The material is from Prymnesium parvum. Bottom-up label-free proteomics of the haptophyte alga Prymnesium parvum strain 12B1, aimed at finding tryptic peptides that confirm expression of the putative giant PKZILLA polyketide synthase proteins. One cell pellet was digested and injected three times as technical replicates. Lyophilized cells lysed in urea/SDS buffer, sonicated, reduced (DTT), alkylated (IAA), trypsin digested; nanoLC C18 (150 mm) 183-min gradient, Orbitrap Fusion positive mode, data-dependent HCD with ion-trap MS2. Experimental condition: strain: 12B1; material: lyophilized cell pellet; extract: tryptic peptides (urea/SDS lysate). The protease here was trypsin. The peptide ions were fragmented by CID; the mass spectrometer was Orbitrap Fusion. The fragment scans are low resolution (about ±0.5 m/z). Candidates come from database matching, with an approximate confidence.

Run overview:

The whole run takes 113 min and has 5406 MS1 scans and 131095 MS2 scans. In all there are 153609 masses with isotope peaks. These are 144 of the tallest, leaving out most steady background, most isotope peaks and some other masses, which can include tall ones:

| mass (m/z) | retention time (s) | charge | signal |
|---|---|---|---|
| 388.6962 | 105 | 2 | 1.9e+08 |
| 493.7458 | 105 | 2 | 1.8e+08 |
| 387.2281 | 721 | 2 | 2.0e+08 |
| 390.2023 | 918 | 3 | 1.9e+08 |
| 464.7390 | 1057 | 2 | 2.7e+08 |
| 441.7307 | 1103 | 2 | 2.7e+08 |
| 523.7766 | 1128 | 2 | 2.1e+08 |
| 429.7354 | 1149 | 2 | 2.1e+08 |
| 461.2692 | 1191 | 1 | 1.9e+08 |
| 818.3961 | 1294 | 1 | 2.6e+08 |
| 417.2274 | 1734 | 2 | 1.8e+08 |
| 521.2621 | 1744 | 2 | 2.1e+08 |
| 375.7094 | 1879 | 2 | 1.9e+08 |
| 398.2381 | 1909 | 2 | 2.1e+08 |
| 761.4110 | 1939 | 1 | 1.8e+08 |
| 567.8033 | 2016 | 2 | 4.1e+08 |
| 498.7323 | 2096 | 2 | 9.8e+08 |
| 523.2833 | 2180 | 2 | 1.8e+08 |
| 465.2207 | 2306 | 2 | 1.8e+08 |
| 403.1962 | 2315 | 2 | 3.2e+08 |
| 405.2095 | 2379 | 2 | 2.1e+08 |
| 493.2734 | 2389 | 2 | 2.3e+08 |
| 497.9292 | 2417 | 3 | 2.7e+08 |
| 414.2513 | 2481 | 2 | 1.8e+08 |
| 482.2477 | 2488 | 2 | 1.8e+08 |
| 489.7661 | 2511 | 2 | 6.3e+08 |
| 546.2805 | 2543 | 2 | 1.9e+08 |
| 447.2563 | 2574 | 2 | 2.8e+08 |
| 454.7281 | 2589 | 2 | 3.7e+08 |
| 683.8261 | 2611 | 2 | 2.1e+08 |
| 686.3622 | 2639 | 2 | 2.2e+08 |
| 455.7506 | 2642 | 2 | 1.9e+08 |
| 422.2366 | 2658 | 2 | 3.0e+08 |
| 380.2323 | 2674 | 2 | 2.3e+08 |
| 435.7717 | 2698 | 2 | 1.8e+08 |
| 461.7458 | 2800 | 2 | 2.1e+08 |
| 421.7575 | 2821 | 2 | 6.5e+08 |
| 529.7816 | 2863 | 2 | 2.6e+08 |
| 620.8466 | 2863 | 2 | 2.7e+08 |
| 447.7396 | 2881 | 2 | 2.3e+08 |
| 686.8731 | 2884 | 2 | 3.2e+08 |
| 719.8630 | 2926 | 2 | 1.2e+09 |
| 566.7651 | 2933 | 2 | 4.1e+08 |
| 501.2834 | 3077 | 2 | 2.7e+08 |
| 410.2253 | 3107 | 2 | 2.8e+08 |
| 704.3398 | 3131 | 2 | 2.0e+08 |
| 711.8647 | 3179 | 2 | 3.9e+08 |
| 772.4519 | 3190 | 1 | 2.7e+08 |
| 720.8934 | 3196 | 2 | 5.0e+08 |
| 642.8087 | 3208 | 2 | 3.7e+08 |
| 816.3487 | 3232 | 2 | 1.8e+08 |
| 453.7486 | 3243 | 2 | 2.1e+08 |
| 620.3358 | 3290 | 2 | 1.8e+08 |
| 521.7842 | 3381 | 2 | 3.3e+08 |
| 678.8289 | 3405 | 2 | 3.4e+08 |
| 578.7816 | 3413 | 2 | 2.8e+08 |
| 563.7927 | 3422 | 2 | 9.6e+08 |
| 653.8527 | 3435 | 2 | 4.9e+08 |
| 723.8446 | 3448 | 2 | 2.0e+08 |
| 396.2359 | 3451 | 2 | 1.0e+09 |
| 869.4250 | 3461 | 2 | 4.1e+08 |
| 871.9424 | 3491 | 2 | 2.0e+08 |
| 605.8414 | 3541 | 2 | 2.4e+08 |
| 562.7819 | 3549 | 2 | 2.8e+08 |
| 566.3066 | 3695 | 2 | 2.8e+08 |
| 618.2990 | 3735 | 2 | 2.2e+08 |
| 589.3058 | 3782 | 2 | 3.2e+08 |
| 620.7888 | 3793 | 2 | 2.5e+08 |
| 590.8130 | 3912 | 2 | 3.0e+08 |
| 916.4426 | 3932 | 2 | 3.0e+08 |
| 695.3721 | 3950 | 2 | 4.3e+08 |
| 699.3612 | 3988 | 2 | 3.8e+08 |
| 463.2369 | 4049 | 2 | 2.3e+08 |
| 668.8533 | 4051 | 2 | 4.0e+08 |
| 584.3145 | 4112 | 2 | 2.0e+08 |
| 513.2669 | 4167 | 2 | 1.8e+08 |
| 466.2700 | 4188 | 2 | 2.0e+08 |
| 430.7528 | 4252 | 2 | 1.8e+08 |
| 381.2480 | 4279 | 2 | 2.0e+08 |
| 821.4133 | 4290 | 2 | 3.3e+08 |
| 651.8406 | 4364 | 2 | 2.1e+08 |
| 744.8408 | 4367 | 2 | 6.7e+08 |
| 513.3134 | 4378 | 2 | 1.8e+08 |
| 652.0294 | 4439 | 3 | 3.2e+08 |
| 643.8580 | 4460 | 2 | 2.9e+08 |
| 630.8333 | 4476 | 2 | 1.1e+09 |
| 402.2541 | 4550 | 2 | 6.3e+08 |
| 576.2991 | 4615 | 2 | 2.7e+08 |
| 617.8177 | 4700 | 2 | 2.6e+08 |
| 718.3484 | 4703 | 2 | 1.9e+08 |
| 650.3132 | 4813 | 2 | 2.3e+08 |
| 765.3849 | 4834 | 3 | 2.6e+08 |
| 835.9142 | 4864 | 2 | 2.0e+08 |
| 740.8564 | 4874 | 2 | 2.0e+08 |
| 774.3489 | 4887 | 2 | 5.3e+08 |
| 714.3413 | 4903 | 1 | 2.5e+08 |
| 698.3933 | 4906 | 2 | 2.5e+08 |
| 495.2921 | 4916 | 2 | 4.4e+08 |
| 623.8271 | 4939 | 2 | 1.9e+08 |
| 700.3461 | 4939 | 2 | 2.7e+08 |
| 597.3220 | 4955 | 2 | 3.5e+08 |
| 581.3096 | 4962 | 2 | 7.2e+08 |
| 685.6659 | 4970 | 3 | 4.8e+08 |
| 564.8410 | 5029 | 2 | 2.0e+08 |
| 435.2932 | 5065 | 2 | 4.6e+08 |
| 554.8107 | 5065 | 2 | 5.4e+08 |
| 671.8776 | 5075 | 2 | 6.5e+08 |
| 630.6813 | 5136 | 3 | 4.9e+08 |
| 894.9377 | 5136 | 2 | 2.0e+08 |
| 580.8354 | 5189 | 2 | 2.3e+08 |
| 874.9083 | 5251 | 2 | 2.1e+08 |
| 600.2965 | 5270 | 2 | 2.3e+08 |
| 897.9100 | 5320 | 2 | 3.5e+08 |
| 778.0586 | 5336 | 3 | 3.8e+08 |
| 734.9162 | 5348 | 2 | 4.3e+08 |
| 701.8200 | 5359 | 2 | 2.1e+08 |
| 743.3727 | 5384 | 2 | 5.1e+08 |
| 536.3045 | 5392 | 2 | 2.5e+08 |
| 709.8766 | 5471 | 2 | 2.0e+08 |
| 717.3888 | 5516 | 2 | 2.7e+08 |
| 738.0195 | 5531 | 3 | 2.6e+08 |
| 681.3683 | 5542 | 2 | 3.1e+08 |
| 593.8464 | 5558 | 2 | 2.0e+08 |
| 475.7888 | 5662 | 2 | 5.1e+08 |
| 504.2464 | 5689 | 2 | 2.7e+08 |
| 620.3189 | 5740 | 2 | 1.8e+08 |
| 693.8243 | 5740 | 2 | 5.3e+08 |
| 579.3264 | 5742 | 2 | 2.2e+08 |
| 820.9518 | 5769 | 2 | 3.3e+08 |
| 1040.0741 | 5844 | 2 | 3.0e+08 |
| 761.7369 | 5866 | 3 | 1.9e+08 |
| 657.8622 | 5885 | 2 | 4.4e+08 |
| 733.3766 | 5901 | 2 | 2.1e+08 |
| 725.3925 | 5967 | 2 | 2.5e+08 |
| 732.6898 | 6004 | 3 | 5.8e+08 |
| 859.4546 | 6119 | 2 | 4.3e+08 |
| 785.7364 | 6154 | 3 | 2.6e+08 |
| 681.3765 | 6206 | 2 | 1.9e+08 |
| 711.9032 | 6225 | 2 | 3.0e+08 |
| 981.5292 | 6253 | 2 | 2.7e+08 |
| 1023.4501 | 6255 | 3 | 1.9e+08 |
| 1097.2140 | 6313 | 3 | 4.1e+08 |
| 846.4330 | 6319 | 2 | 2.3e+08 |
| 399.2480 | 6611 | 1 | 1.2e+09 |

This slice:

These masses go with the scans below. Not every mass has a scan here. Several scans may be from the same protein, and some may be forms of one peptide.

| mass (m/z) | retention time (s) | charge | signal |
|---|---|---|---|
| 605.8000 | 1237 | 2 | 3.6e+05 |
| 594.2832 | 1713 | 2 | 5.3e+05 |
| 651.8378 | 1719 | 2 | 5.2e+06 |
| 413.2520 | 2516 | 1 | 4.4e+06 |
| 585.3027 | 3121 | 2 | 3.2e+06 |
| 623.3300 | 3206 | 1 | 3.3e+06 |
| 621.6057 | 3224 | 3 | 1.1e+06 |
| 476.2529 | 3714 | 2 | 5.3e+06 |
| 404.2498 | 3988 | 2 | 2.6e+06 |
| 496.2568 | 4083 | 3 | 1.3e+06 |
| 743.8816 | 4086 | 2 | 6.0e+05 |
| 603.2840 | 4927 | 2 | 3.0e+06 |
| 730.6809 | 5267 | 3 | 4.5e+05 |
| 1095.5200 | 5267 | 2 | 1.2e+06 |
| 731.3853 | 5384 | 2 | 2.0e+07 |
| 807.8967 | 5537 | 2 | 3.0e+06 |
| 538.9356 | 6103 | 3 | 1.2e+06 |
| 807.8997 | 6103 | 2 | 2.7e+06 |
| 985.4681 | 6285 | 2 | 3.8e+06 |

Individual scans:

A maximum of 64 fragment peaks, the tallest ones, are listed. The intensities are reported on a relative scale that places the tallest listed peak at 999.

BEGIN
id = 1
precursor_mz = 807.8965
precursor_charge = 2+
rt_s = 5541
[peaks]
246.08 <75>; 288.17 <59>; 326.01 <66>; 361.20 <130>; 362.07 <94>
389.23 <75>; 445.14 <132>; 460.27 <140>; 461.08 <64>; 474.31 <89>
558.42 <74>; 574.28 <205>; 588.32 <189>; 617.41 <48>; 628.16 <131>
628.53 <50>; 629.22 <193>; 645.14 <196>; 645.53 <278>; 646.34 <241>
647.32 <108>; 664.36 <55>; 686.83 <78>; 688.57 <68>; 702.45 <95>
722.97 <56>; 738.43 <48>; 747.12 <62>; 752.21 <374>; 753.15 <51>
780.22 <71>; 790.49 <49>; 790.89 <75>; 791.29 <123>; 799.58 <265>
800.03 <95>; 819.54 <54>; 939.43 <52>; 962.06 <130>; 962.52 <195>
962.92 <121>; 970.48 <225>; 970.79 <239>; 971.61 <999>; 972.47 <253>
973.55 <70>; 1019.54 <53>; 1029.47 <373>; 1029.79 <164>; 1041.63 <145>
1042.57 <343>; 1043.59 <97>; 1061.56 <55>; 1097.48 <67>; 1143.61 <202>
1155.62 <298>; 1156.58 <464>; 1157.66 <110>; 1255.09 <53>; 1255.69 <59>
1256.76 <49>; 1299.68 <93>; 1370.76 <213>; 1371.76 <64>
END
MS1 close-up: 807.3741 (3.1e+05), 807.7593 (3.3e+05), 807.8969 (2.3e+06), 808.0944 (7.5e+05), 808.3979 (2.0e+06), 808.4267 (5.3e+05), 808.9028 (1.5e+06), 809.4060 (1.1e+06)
Candidates: {"NMDVNAPWELQVAK": 0.99}
Peak labels: 246.08 b2+, 361.20 b3+, 445.14 y4+, 460.27 b4+, 558.42 y5+, 574.28 b5+, 617.41 a6+, 628.16 b6-NH3+ or y11++, 645.53 b6+, 970.79 y8+, 1029.47 a9+, 1041.63 y9+, 1155.62 y10+

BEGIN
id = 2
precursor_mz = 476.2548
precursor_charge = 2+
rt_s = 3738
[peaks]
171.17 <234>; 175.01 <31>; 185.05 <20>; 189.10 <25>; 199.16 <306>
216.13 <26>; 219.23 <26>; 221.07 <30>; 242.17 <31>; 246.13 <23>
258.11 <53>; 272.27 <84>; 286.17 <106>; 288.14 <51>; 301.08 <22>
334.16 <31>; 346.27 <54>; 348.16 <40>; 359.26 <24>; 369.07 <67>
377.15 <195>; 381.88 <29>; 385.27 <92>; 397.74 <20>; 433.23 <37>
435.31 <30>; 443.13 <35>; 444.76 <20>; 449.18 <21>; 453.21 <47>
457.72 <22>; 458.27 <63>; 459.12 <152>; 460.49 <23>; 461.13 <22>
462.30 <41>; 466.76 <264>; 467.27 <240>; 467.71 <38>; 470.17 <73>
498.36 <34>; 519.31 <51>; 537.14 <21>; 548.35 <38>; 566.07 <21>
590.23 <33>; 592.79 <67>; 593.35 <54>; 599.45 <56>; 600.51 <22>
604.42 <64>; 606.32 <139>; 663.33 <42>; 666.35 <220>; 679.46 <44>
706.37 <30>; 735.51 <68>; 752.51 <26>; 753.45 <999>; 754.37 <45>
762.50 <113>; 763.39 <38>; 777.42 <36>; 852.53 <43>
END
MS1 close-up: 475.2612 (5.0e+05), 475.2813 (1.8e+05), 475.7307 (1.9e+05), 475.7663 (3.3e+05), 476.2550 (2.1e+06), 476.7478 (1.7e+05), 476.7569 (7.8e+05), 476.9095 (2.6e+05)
Candidates: {"VVFSC[Carbamidomethyl]LAR": 0.99}
Peak labels: 171.17 a2+, 199.16 b2+, 246.13 y2+, 346.27 b3+, 359.26 y3+, 377.15 y6++, 433.23 b4+, 467.27 precursor-H2O++, 519.31 y4+, 593.35 b5+, 606.32 y5+, 706.37 b6+, 753.45 y6+, 754.37 y6+ iso1, 777.42 b7+, 852.53 y7+

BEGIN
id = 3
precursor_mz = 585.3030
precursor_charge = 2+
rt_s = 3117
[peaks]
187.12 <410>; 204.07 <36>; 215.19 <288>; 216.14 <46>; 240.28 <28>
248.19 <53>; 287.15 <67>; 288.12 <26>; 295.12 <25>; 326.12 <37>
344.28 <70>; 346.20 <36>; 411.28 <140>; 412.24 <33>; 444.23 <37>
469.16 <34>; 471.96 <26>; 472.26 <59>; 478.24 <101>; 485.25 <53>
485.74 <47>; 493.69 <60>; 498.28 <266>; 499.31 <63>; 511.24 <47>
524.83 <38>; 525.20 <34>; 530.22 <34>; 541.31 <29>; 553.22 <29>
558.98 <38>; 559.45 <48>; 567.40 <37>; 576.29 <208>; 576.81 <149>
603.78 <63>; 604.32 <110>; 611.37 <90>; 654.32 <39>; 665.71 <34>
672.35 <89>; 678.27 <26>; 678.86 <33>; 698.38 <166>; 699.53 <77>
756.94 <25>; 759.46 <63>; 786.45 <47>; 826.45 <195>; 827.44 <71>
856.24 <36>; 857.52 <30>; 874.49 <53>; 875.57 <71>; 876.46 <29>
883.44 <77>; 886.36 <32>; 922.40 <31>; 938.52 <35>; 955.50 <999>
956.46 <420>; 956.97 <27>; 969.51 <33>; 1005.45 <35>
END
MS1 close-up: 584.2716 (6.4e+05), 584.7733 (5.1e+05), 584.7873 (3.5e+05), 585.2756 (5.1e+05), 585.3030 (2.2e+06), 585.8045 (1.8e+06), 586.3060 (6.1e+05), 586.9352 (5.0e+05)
Candidates: {"TIEQSLSYTK": 0.99}
Peak labels: 187.12 a2+, 215.19 b2+, 248.19 y2+, 326.12 b3-H2O+, 344.28 b3+, 411.28 y3+, 412.24 y3+ iso1, 444.23 a4+, 472.26 b4+, 478.24 y8++, 498.28 y4+, 499.31 y4+ iso1, 541.31 b5-H2O+, 576.29 precursor-H2O++, 611.37 y5+, 654.32 b6-H2O+, 672.35 b6+, 698.38 y6+, 699.53 y6+ iso1, 759.46 b7+, 826.45 y7+, 827.44 y7+ iso1, 922.40 b8+, 938.52 y8-NH3+, 955.50 y8+, 956.46 y8+ iso1, 1005.45 b9-H2O+

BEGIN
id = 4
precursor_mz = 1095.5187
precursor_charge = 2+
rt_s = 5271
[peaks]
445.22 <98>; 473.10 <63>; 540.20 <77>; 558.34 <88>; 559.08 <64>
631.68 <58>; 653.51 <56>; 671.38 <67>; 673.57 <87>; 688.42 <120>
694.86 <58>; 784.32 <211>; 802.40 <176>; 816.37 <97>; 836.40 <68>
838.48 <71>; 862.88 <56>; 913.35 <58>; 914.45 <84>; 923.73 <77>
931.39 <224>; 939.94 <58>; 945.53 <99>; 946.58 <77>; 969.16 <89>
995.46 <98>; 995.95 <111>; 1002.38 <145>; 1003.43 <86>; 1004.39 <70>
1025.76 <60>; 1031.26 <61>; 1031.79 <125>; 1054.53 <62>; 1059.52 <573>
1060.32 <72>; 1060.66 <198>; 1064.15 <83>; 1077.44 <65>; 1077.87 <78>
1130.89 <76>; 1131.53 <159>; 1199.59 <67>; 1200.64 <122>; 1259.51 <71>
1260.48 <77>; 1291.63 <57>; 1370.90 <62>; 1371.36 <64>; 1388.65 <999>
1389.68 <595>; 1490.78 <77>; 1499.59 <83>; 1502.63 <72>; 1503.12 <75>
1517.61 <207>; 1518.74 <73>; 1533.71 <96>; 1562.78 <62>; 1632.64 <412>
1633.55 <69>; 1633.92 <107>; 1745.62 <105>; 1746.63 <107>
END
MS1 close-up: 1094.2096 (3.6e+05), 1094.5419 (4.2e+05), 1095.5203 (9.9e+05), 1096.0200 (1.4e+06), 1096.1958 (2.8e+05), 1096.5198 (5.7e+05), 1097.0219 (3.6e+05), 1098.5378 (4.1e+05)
Candidates: {"TVLMIDEPTMGADQGNGEALK": 0.99}
Peak labels: 445.22 b4+, 540.20 b5-H2O+, 558.34 b5+, 671.38 y7-NH3+, 688.42 y7+, 694.86 y14++, 784.32 b7-H2O+, 802.40 b7+, 816.37 y8+, 913.35 y9-H2O+, 914.45 y9-NH3+, 931.39 y9+, 995.95 y19++, 1002.38 y10+, 1003.43 y10+ iso1, 1059.52 y11+, 1131.53 b10+, 1259.51 b12+, 1291.63 y13+, 1388.65 y14+, 1389.68 y14+ iso1, 1499.59 y15-H2O+, 1502.63 b14+, 1517.61 y15+, 1518.74 y15+ iso1, 1632.64 y16+, 1633.55 y16+ iso1

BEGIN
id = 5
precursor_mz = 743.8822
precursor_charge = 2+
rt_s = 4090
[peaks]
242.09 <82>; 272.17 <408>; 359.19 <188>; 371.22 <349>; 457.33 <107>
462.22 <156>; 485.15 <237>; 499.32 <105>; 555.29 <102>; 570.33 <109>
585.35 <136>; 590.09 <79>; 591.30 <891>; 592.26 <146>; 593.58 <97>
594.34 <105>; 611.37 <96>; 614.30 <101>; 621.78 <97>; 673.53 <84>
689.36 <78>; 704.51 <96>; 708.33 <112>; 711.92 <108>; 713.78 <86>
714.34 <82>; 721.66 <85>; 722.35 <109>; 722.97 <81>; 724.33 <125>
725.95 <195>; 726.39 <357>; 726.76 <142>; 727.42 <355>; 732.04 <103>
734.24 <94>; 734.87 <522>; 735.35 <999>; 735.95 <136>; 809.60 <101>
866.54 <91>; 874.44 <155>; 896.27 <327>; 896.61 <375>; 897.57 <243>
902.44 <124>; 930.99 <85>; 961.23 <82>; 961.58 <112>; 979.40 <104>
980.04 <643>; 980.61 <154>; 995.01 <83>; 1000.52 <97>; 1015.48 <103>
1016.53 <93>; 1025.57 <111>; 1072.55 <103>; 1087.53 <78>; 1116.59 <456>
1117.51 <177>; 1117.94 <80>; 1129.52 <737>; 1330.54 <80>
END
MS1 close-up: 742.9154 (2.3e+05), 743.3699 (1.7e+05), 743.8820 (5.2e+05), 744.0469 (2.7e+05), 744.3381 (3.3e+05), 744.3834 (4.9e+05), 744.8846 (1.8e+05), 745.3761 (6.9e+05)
Candidates: {"RVDTLPVDETWR": 0.99}
Peak labels: 371.22 b3+, 462.22 y3+, 585.35 b5+, 591.30 y4+, 592.26 y4+ iso1, 689.36 y5-NH3+, 735.35 precursor-H2O++, 896.61 b8+, 897.57 b8+ iso1, 902.44 y7+, 1015.48 y8+, 1025.57 b9+, 1116.59 y9+, 1117.51 y9+ iso1, 1330.54 y11+

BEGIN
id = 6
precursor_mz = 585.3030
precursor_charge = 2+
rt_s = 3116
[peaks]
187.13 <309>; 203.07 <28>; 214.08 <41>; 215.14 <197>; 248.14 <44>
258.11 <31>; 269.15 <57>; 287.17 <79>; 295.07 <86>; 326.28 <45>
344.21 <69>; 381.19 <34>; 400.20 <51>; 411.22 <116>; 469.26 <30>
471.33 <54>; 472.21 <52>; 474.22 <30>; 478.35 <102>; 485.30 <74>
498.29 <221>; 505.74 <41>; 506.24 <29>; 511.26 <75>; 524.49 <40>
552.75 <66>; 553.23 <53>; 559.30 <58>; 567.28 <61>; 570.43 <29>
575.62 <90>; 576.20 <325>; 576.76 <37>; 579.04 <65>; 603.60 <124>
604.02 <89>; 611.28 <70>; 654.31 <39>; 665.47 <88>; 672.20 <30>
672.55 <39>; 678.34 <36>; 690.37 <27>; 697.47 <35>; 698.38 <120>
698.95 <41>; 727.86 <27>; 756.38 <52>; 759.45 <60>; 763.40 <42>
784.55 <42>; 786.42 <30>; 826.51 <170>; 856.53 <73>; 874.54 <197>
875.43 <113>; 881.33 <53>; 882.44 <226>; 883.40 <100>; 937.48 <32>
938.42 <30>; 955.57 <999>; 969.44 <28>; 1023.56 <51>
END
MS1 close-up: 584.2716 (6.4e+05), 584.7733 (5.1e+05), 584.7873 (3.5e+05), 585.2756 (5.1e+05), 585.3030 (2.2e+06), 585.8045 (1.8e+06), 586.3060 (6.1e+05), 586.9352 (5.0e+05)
The same precursor as scan 3 and at about the same time. Recurring here: scan 3's y2+, y3+, y4+, y5+, y6+, y7+, y8+ and y8++.
Candidates: {"TIEQSLSYTK": 0.99}
Peak labels: 187.13 a2+, 215.14 b2+, 248.14 y2+, 326.28 b3-H2O+, 344.21 b3+, 411.22 y3+, 478.35 y8++, 498.29 y4+, 559.30 b5+, 576.20 precursor-H2O++, 611.28 y5+, 654.31 b6-H2O+, 698.38 y6+, 759.45 b7+, 826.51 y7+, 937.48 y8-H2O+, 955.57 y8+, 1023.56 b9+

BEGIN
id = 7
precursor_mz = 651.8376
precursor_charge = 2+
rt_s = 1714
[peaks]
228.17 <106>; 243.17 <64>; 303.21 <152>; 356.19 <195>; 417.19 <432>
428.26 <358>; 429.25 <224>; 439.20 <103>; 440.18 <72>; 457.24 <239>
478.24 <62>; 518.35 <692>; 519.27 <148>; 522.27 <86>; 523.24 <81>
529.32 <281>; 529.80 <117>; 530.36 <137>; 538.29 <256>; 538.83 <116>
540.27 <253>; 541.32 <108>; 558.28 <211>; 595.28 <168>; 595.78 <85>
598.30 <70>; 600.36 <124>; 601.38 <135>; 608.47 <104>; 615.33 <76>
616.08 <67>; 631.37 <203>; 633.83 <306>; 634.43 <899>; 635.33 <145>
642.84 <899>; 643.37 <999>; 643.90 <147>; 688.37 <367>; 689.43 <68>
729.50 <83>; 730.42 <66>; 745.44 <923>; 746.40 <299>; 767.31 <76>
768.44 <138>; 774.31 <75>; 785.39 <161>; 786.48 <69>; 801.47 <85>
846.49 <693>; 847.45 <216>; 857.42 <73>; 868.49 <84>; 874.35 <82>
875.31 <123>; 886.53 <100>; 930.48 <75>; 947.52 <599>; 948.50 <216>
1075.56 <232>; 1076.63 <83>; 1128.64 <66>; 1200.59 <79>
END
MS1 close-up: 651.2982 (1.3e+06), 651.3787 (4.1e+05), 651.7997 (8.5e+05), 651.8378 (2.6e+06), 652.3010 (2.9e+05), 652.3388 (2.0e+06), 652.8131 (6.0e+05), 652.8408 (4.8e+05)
Candidates: {"INQTTGGLTNQR": 0.99}
Peak labels: 228.17 b2+, 303.21 y2+, 356.19 b3+, 417.19 y3+, 439.20 b4-H2O+, 457.24 b4+, 518.35 y4+, 519.27 y4+ iso1, 538.29 y10++, 540.27 b5-H2O+, 558.28 b5+, 595.28 y11++, 598.30 b6-NH3+, 615.33 b6+, 631.37 y5+, 642.84 precursor-H2O++, 688.37 y6+, 689.43 y6+ iso1, 745.44 y7+, 746.40 y7+ iso1, 767.31 b8-H2O+, 768.44 b8-NH3+, 785.39 b8+, 786.48 b8+ iso1, 846.49 y8+, 847.45 y8+ iso1, 868.49 b9-H2O+, 886.53 b9+, 930.48 y9-NH3+, 947.52 y9+, 948.50 y9+ iso1, 1075.56 y10+, 1076.63 y10+ iso1, 1128.64 b11+

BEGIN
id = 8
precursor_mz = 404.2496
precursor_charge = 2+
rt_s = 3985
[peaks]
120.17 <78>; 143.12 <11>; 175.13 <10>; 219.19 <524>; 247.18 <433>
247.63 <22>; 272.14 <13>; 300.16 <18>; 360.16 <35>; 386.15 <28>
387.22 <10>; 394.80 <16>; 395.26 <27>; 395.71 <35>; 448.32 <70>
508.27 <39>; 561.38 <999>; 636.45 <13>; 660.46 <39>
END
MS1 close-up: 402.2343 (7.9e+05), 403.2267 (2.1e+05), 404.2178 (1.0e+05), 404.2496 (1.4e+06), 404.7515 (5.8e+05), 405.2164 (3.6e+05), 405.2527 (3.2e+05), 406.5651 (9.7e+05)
Candidates: {"FVLSTLK": 0.95}
Peak labels: 219.19 a2+, 247.18 b2+, 360.16 b3+, 395.26 precursor-H2O++, 448.32 y4+, 561.38 y5+, 660.46 y6+

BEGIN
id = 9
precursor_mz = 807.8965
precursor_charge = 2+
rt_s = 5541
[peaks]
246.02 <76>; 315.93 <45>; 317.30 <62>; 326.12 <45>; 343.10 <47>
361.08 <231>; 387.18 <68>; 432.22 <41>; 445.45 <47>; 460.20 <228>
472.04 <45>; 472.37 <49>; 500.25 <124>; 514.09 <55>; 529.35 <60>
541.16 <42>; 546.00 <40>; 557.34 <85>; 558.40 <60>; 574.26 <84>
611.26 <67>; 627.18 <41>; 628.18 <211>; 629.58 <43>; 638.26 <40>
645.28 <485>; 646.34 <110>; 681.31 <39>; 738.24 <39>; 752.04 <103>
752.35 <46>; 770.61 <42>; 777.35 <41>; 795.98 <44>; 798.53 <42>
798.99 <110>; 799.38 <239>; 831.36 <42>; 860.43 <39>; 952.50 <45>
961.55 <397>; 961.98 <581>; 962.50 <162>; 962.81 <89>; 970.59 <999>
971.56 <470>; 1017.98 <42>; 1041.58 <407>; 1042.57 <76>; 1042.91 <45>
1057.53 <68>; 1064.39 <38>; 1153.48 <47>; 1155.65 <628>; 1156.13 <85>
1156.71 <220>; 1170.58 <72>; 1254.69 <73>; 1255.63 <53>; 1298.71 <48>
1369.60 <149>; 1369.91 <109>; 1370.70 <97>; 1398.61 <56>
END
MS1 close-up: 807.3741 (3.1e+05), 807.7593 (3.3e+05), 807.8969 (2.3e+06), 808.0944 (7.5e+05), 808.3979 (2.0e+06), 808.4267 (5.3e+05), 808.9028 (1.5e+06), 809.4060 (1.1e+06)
The same precursor as scan 1 and at about the same time. Shared peaks include that scan's b3+, b4+, b5+, b6+, y5+, y8+, y9+ and y10+.
Candidates: {"NMDVNAPWELQVAK": 0.99}
Peak labels: 246.02 b2+, 317.30 y3+, 343.10 b3-H2O+, 361.08 b3+, 432.22 a4+, 460.20 b4+, 557.34 b5-NH3+, 558.40 y5+, 574.26 b5+, 627.18 b6-H2O+, 628.18 b6-NH3+ or y11++, 645.28 b6+, 646.34 b6+ iso1, 798.99 precursor-H2O++, 952.50 y8-H2O+, 970.59 y8+, 971.56 y8+ iso1, 1041.58 y9+, 1042.57 y9+ iso1, 1057.53 b9+, 1153.48 b10-NH3+, 1155.65 y10+, 1170.58 b10+, 1254.69 y11+, 1255.63 y11+ iso1, 1298.71 b11+, 1369.91 y12+

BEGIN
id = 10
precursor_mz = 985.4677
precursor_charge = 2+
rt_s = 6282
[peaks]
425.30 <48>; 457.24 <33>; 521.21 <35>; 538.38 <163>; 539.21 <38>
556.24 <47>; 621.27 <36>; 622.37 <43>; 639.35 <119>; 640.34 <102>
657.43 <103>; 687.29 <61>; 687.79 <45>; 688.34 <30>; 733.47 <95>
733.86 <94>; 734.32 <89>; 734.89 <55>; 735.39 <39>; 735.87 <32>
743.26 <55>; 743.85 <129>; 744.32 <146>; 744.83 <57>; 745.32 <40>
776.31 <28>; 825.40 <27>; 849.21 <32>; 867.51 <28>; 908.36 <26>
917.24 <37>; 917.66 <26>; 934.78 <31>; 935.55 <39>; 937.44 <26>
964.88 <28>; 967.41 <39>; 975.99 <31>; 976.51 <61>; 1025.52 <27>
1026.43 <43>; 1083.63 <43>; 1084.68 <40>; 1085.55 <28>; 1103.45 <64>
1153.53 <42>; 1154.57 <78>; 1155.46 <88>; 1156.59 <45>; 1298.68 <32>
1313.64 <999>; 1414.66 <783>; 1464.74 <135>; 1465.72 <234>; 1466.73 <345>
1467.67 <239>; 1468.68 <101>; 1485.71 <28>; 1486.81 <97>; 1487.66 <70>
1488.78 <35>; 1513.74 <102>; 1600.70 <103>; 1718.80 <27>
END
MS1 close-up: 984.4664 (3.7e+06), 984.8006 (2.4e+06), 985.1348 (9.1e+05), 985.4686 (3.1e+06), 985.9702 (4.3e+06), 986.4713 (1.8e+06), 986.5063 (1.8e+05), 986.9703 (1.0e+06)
Candidates: {"AANLSVTPIDDYFDDVSK": 0.90}
Peak labels: 457.24 b5+, 538.38 b6-H2O+, 556.24 b6+, 639.35 b7-H2O+, 657.43 b7+, 867.51 b9+, 976.51 precursor-H2O++, 1103.45 y9+, 1313.64 y11+, 1414.66 y12+, 1513.74 y13+, 1600.70 y14+, 1718.80 b16-H2O+

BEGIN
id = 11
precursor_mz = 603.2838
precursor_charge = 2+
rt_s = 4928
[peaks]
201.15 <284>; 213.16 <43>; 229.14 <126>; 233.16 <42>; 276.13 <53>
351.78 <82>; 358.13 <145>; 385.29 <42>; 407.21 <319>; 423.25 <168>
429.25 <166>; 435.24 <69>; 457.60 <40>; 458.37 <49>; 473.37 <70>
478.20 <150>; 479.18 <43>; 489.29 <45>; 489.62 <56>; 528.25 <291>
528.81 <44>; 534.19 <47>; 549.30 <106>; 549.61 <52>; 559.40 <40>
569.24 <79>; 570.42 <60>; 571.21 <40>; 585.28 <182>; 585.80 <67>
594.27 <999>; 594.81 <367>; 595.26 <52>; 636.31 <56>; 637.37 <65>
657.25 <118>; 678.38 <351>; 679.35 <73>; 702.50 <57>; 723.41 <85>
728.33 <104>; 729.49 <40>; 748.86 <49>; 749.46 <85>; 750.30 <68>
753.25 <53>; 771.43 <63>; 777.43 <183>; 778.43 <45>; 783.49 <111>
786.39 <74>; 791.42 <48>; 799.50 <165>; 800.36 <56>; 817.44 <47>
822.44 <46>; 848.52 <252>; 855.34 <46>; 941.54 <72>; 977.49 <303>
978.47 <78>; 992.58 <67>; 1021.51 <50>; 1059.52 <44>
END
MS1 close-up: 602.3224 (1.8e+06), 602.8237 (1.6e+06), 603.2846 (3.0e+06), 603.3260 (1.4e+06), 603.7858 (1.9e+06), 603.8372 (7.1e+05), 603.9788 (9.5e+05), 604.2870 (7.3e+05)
Candidates: {"DIEAVEAAMEK": 0.99}
Peak labels: 201.15 a2+, 229.14 b2+, 276.13 y2+, 358.13 b3+, 407.21 y3+, 429.25 b4+, 478.20 y4+, 479.18 y4+ iso1, 489.29 y9++, 528.25 b5+, 549.30 y5+, 594.27 precursor-H2O++, 657.25 b6+, 678.38 y6+, 679.35 y6+ iso1, 728.33 b7+, 729.49 b7+ iso1, 771.43 a8+, 777.43 y7+, 778.43 y7+ iso1, 799.50 b8+, 800.36 b8+ iso1, 848.52 y8+, 977.49 y9+, 978.47 y9+ iso1, 1059.52 b10+

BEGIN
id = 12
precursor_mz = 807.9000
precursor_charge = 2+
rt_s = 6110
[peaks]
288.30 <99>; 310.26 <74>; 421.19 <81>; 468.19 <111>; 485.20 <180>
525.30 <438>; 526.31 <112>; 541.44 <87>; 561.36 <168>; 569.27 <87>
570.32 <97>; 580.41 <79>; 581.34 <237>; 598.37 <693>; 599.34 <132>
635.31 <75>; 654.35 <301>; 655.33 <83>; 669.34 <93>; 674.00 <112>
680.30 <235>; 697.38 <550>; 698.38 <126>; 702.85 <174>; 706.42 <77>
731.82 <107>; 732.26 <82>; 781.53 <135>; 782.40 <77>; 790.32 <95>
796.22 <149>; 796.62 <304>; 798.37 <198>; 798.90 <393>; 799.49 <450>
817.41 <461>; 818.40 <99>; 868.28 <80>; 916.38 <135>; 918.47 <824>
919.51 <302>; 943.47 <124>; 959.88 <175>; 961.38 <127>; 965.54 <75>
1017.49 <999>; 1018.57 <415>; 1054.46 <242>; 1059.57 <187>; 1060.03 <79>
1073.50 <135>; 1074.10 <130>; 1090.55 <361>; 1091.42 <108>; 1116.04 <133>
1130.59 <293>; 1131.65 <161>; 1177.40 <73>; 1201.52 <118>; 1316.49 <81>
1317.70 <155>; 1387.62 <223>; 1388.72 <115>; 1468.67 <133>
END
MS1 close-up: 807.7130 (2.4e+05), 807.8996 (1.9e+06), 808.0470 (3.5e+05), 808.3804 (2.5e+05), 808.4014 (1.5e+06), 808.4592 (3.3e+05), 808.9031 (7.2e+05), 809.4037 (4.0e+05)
Candidates: {"NLADAIVTYESQYK": 0.99}
Peak labels: 310.26 y2+, 421.19 y3-NH3+, 468.19 b5-NH3+, 485.20 b5+, 525.30 y4+, 526.31 y4+ iso1, 570.32 a6+, 580.41 b6-H2O+, 581.34 b6-NH3+, 598.37 b6+, 599.34 b6+ iso1, 654.35 y5+, 655.33 y5+ iso1, 680.30 b7-NH3+, 697.38 b7+, 698.38 b7+ iso1, 781.53 b8-NH3+, 782.40 b8-NH3+ iso1, 798.37 b8+, 798.90 precursor-H2O++, 817.41 y6+, 818.40 y6+ iso1, 918.47 y7+, 919.51 y7+ iso1, 943.47 b9-H2O+, 961.38 b9+, 1017.49 y8+, 1018.57 y8+ iso1, 1073.50 b10-NH3+, 1090.55 b10+, 1091.42 b10+ iso1, 1130.59 y9+, 1131.65 y9+ iso1, 1177.40 b11+, 1201.52 y10+, 1387.62 y12+, 1388.72 y12+ iso1, 1468.67 b13+

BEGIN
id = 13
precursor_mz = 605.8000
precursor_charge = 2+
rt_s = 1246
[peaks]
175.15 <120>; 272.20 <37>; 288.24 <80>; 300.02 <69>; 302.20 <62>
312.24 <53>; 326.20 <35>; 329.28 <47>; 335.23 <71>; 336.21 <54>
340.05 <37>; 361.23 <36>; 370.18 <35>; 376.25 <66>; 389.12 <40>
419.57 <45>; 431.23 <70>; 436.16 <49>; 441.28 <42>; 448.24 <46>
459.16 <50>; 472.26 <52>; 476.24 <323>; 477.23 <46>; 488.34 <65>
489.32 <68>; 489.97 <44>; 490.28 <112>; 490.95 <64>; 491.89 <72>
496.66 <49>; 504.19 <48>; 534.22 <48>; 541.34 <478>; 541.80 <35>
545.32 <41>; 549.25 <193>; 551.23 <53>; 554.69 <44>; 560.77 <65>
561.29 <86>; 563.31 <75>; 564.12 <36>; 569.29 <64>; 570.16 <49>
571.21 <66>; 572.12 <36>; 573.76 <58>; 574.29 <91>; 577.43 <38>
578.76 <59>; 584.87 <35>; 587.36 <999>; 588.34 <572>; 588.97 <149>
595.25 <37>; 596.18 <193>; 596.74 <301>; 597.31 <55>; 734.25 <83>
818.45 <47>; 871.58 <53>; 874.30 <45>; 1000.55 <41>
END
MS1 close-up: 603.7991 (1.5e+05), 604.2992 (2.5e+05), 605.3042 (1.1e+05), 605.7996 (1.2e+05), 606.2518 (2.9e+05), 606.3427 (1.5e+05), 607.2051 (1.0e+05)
Candidates: {"IPEHC[Carbamidomethyl]VVNSR": 0.95}
Peak labels: 175.15 y1+, 312.24 a3+, 340.05 b3+, 376.25 y3+, 459.16 b4-H2O+, 549.25 y9++, 574.29 y5+, 596.74 precursor-H2O++, 734.25 y6+, 1000.55 y8+

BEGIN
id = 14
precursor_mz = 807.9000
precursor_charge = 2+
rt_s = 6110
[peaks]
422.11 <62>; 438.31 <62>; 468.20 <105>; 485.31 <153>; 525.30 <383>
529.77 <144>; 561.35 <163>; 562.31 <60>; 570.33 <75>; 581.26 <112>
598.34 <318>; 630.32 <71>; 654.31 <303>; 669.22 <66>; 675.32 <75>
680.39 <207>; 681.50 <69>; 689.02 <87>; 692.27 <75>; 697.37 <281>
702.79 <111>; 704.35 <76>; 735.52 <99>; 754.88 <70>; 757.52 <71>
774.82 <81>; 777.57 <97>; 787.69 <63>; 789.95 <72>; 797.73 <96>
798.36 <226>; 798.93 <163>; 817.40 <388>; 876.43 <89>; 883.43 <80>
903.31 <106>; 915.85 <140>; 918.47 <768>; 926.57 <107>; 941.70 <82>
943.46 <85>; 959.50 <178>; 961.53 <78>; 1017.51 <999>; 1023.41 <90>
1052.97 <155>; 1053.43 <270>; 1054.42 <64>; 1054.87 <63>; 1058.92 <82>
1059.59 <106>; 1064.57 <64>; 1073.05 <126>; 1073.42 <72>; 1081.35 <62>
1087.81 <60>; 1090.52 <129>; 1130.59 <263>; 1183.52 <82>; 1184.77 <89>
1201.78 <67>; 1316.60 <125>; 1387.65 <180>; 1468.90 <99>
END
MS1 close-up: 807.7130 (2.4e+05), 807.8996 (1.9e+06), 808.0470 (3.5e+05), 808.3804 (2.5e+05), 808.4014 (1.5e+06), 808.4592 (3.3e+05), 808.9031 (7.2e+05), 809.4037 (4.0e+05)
The same precursor as scan 12 and at about the same time. Recurring here: that scan's b10+, y4+, y5+, y6+, y7+, y8+, y9+ and y12+.
Candidates: {"NLADAIVTYESQYK": 0.99}
Peak labels: 438.31 y3+, 468.20 b5-NH3+, 485.31 b5+, 525.30 y4+, 570.33 a6+, 581.26 b6-NH3+, 598.34 b6+, 654.31 y5+, 680.39 b7-NH3+, 681.50 b7-NH3+ iso1, 697.37 b7+, 798.36 b8+, 798.93 precursor-H2O++, 817.40 y6+, 918.47 y7+, 943.46 b9-H2O+, 961.53 b9+, 1017.51 y8+, 1073.42 b10-NH3+, 1090.52 b10+, 1130.59 y9+, 1316.60 y11+, 1387.65 y12+

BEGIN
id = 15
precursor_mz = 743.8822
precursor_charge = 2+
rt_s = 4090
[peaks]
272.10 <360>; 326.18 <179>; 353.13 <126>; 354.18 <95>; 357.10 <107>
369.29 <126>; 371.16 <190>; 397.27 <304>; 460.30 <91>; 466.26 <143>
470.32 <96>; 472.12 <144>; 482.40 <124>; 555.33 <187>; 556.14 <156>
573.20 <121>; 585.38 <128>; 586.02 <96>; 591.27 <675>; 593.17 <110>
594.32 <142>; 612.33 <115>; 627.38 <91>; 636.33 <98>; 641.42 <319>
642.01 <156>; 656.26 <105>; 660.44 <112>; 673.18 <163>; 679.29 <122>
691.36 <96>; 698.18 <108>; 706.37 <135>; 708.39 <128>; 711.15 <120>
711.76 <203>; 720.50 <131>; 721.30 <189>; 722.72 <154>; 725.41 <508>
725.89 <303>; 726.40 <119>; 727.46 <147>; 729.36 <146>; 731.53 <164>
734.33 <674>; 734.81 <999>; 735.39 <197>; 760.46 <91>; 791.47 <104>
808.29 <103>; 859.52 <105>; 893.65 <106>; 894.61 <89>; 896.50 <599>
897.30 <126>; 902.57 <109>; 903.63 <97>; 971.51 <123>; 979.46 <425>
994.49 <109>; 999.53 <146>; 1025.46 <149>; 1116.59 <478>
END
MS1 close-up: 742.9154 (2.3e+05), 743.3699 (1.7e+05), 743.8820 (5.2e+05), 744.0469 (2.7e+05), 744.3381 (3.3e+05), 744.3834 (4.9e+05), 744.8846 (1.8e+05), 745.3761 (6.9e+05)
Same precursor as scan 5 and at about the same time. Recurring here: scan 5's b3+, b5+, b8+, b9+, y4+, y7+ and y9+.
Candidates: {"RVDTLPVDETWR": 0.99}
Peak labels: 353.13 b3-H2O+, 371.16 b3+, 472.12 b4+, 585.38 b5+, 591.27 y4+, 706.37 y5+, 734.81 precursor-H2O++, 896.50 b8+, 897.30 b8+ iso1, 902.57 y7+, 1025.46 b9+, 1116.59 y9+

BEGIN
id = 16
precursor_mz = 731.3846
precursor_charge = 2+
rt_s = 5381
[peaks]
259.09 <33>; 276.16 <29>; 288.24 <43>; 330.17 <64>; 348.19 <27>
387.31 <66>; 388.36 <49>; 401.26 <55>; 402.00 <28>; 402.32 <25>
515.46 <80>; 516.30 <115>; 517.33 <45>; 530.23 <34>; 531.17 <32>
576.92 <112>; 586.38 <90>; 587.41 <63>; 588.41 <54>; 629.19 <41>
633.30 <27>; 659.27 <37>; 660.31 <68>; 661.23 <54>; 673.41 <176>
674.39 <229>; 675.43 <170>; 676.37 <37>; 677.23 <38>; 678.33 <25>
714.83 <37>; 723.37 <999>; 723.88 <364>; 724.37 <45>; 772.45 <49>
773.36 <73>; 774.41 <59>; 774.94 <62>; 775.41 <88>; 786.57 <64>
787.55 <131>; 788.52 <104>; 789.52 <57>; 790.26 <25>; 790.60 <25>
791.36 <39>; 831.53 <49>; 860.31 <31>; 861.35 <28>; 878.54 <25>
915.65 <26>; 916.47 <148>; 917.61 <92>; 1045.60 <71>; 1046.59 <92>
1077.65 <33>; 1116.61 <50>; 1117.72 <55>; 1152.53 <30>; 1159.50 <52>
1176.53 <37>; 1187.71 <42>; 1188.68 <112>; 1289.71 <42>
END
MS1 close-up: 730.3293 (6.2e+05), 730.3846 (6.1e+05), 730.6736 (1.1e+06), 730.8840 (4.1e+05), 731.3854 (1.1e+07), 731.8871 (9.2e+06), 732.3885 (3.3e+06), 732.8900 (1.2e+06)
Candidates: no reliable match

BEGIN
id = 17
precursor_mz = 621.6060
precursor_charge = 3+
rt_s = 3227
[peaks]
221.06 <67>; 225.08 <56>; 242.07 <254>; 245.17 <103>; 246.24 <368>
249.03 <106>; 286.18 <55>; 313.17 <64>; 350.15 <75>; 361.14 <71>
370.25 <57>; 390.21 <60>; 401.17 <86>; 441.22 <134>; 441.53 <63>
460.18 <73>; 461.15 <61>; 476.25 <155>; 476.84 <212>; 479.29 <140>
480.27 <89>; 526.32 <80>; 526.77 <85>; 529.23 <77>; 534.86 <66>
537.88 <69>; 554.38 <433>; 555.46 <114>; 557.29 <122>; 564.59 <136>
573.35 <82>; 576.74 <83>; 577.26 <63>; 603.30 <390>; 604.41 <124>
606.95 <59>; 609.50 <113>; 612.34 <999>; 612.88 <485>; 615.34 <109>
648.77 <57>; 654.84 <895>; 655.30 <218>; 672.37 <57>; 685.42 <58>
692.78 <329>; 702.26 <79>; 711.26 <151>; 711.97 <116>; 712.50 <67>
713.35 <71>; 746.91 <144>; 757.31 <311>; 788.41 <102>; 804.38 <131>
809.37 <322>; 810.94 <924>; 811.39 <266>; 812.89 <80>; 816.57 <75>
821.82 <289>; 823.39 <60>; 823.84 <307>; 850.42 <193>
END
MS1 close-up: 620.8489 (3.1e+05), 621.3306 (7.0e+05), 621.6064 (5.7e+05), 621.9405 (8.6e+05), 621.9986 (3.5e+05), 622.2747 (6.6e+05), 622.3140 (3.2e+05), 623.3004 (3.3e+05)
Candidates: {"YGEEC[Carbamidomethyl]PASHQMLVDAR": 0.99}
Peak labels: 221.06 b2+, 246.24 y2+, 350.15 b3+, 361.14 y3+, 460.18 y4+, 479.29 b4+, 564.59 y10++, 573.35 y5+, 612.88 y11++, 692.78 y12++, 702.26 b12++, 757.31 y13++, 809.37 b14++, 821.82 y14++, 850.42 y15++

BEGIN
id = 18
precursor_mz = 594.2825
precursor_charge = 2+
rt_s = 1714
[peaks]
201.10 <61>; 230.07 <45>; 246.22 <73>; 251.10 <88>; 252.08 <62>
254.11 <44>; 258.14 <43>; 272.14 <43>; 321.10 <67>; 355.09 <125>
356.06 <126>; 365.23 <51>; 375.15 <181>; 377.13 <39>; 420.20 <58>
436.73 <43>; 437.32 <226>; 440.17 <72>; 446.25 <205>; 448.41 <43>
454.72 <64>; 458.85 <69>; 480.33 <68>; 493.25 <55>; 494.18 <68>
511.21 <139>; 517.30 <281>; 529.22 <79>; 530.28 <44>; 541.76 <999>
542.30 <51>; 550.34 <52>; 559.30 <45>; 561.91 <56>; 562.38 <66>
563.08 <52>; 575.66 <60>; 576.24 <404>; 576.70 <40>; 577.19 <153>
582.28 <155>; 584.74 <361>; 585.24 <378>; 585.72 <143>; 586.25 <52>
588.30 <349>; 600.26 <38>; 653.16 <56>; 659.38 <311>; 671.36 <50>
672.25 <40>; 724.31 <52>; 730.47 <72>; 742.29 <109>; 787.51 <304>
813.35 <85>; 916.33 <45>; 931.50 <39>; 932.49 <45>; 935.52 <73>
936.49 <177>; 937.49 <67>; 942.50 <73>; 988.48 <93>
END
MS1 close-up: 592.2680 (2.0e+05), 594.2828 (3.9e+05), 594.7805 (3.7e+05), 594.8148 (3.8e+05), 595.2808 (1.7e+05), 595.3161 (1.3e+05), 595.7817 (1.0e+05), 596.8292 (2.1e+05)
Candidates: {"EAAEGAAAAAEAR": 0.99}
Peak labels: 201.10 b2+, 246.22 y2+, 254.11 b3-H2O+, 272.14 b3+, 375.15 y3+, 440.17 b5-H2O+, 446.25 y4+, 511.21 b6-H2O+, 517.30 y5+, 529.22 b6+, 582.28 b7-H2O+, 585.24 precursor-H2O++, 588.30 y6+, 600.26 b7+, 659.38 y7+, 671.36 b8+, 724.31 b9-H2O+, 730.47 y8+, 742.29 b9+, 787.51 y9+, 813.35 b10+, 942.50 b11+

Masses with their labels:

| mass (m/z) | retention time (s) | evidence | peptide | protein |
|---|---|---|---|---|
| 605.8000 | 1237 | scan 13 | IPEHC[Carbamidomethyl]VVNSR | RNA helicase (A0AB34IDK0) |
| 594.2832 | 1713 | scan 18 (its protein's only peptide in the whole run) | EAAEGAAAAAEAR | PDZ domain-containing protein (A0AB34IGL7) (rests on one peptide) |
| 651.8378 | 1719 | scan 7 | INQTTGGLTNQR | RNA helicase (A0AB34IDK0) |
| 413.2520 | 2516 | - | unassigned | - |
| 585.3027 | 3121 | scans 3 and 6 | TIEQSLSYTK | RNA helicase (A0AB34IDK0) |
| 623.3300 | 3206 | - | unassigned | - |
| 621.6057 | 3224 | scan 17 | YGEEC[Carbamidomethyl]PASHQMLVDAR | RNA helicase (A0AB34IDK0) |
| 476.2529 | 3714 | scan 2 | VVFSC[Carbamidomethyl]LAR | RNA helicase (A0AB34IDK0) |
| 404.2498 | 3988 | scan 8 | FVLSTLK | RNA helicase (A0AB34IDK0) |
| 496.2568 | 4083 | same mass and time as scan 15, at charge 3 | RVDTLPVDETWR | RNA helicase (A0AB34IDK0) |
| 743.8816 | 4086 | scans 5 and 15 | RVDTLPVDETWR | RNA helicase (A0AB34IDK0) |
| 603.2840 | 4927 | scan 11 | DIEAVEAAMEK | RNA helicase (A0AB34IDK0) |
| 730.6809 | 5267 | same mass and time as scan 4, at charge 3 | TVLMIDEPTMGADQGNGEALK | RNA helicase (A0AB34IDK0) |
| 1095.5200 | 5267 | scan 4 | TVLMIDEPTMGADQGNGEALK | RNA helicase (A0AB34IDK0) |
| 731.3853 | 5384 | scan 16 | unassigned | - |
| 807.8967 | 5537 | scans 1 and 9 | NMDVNAPWELQVAK | RNA helicase (A0AB34IDK0) |
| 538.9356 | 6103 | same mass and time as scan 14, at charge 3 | NLADAIVTYESQYK | RNA helicase (A0AB34IDK0) |
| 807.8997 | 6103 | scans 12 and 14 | NLADAIVTYESQYK | RNA helicase (A0AB34IDK0) |
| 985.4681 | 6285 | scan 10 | AANLSVTPIDDYFDDVSK | RNA helicase (A0AB34IDK0) |

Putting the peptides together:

- Scans 1, 2, 3, 4, 5, 6, 7, 8, 9, 10, 11, 12, 13, 14, 15 and 17: 12 peptides of RNA helicase (AB1Y20_014677, A0AB34IDK0). These scans cover residues 47-56, 193-206, 233-246, 249-271, 350-357, 413-424, 458-478, 609-626, 718-728, 769-778 and 809-820 of its 954 residues.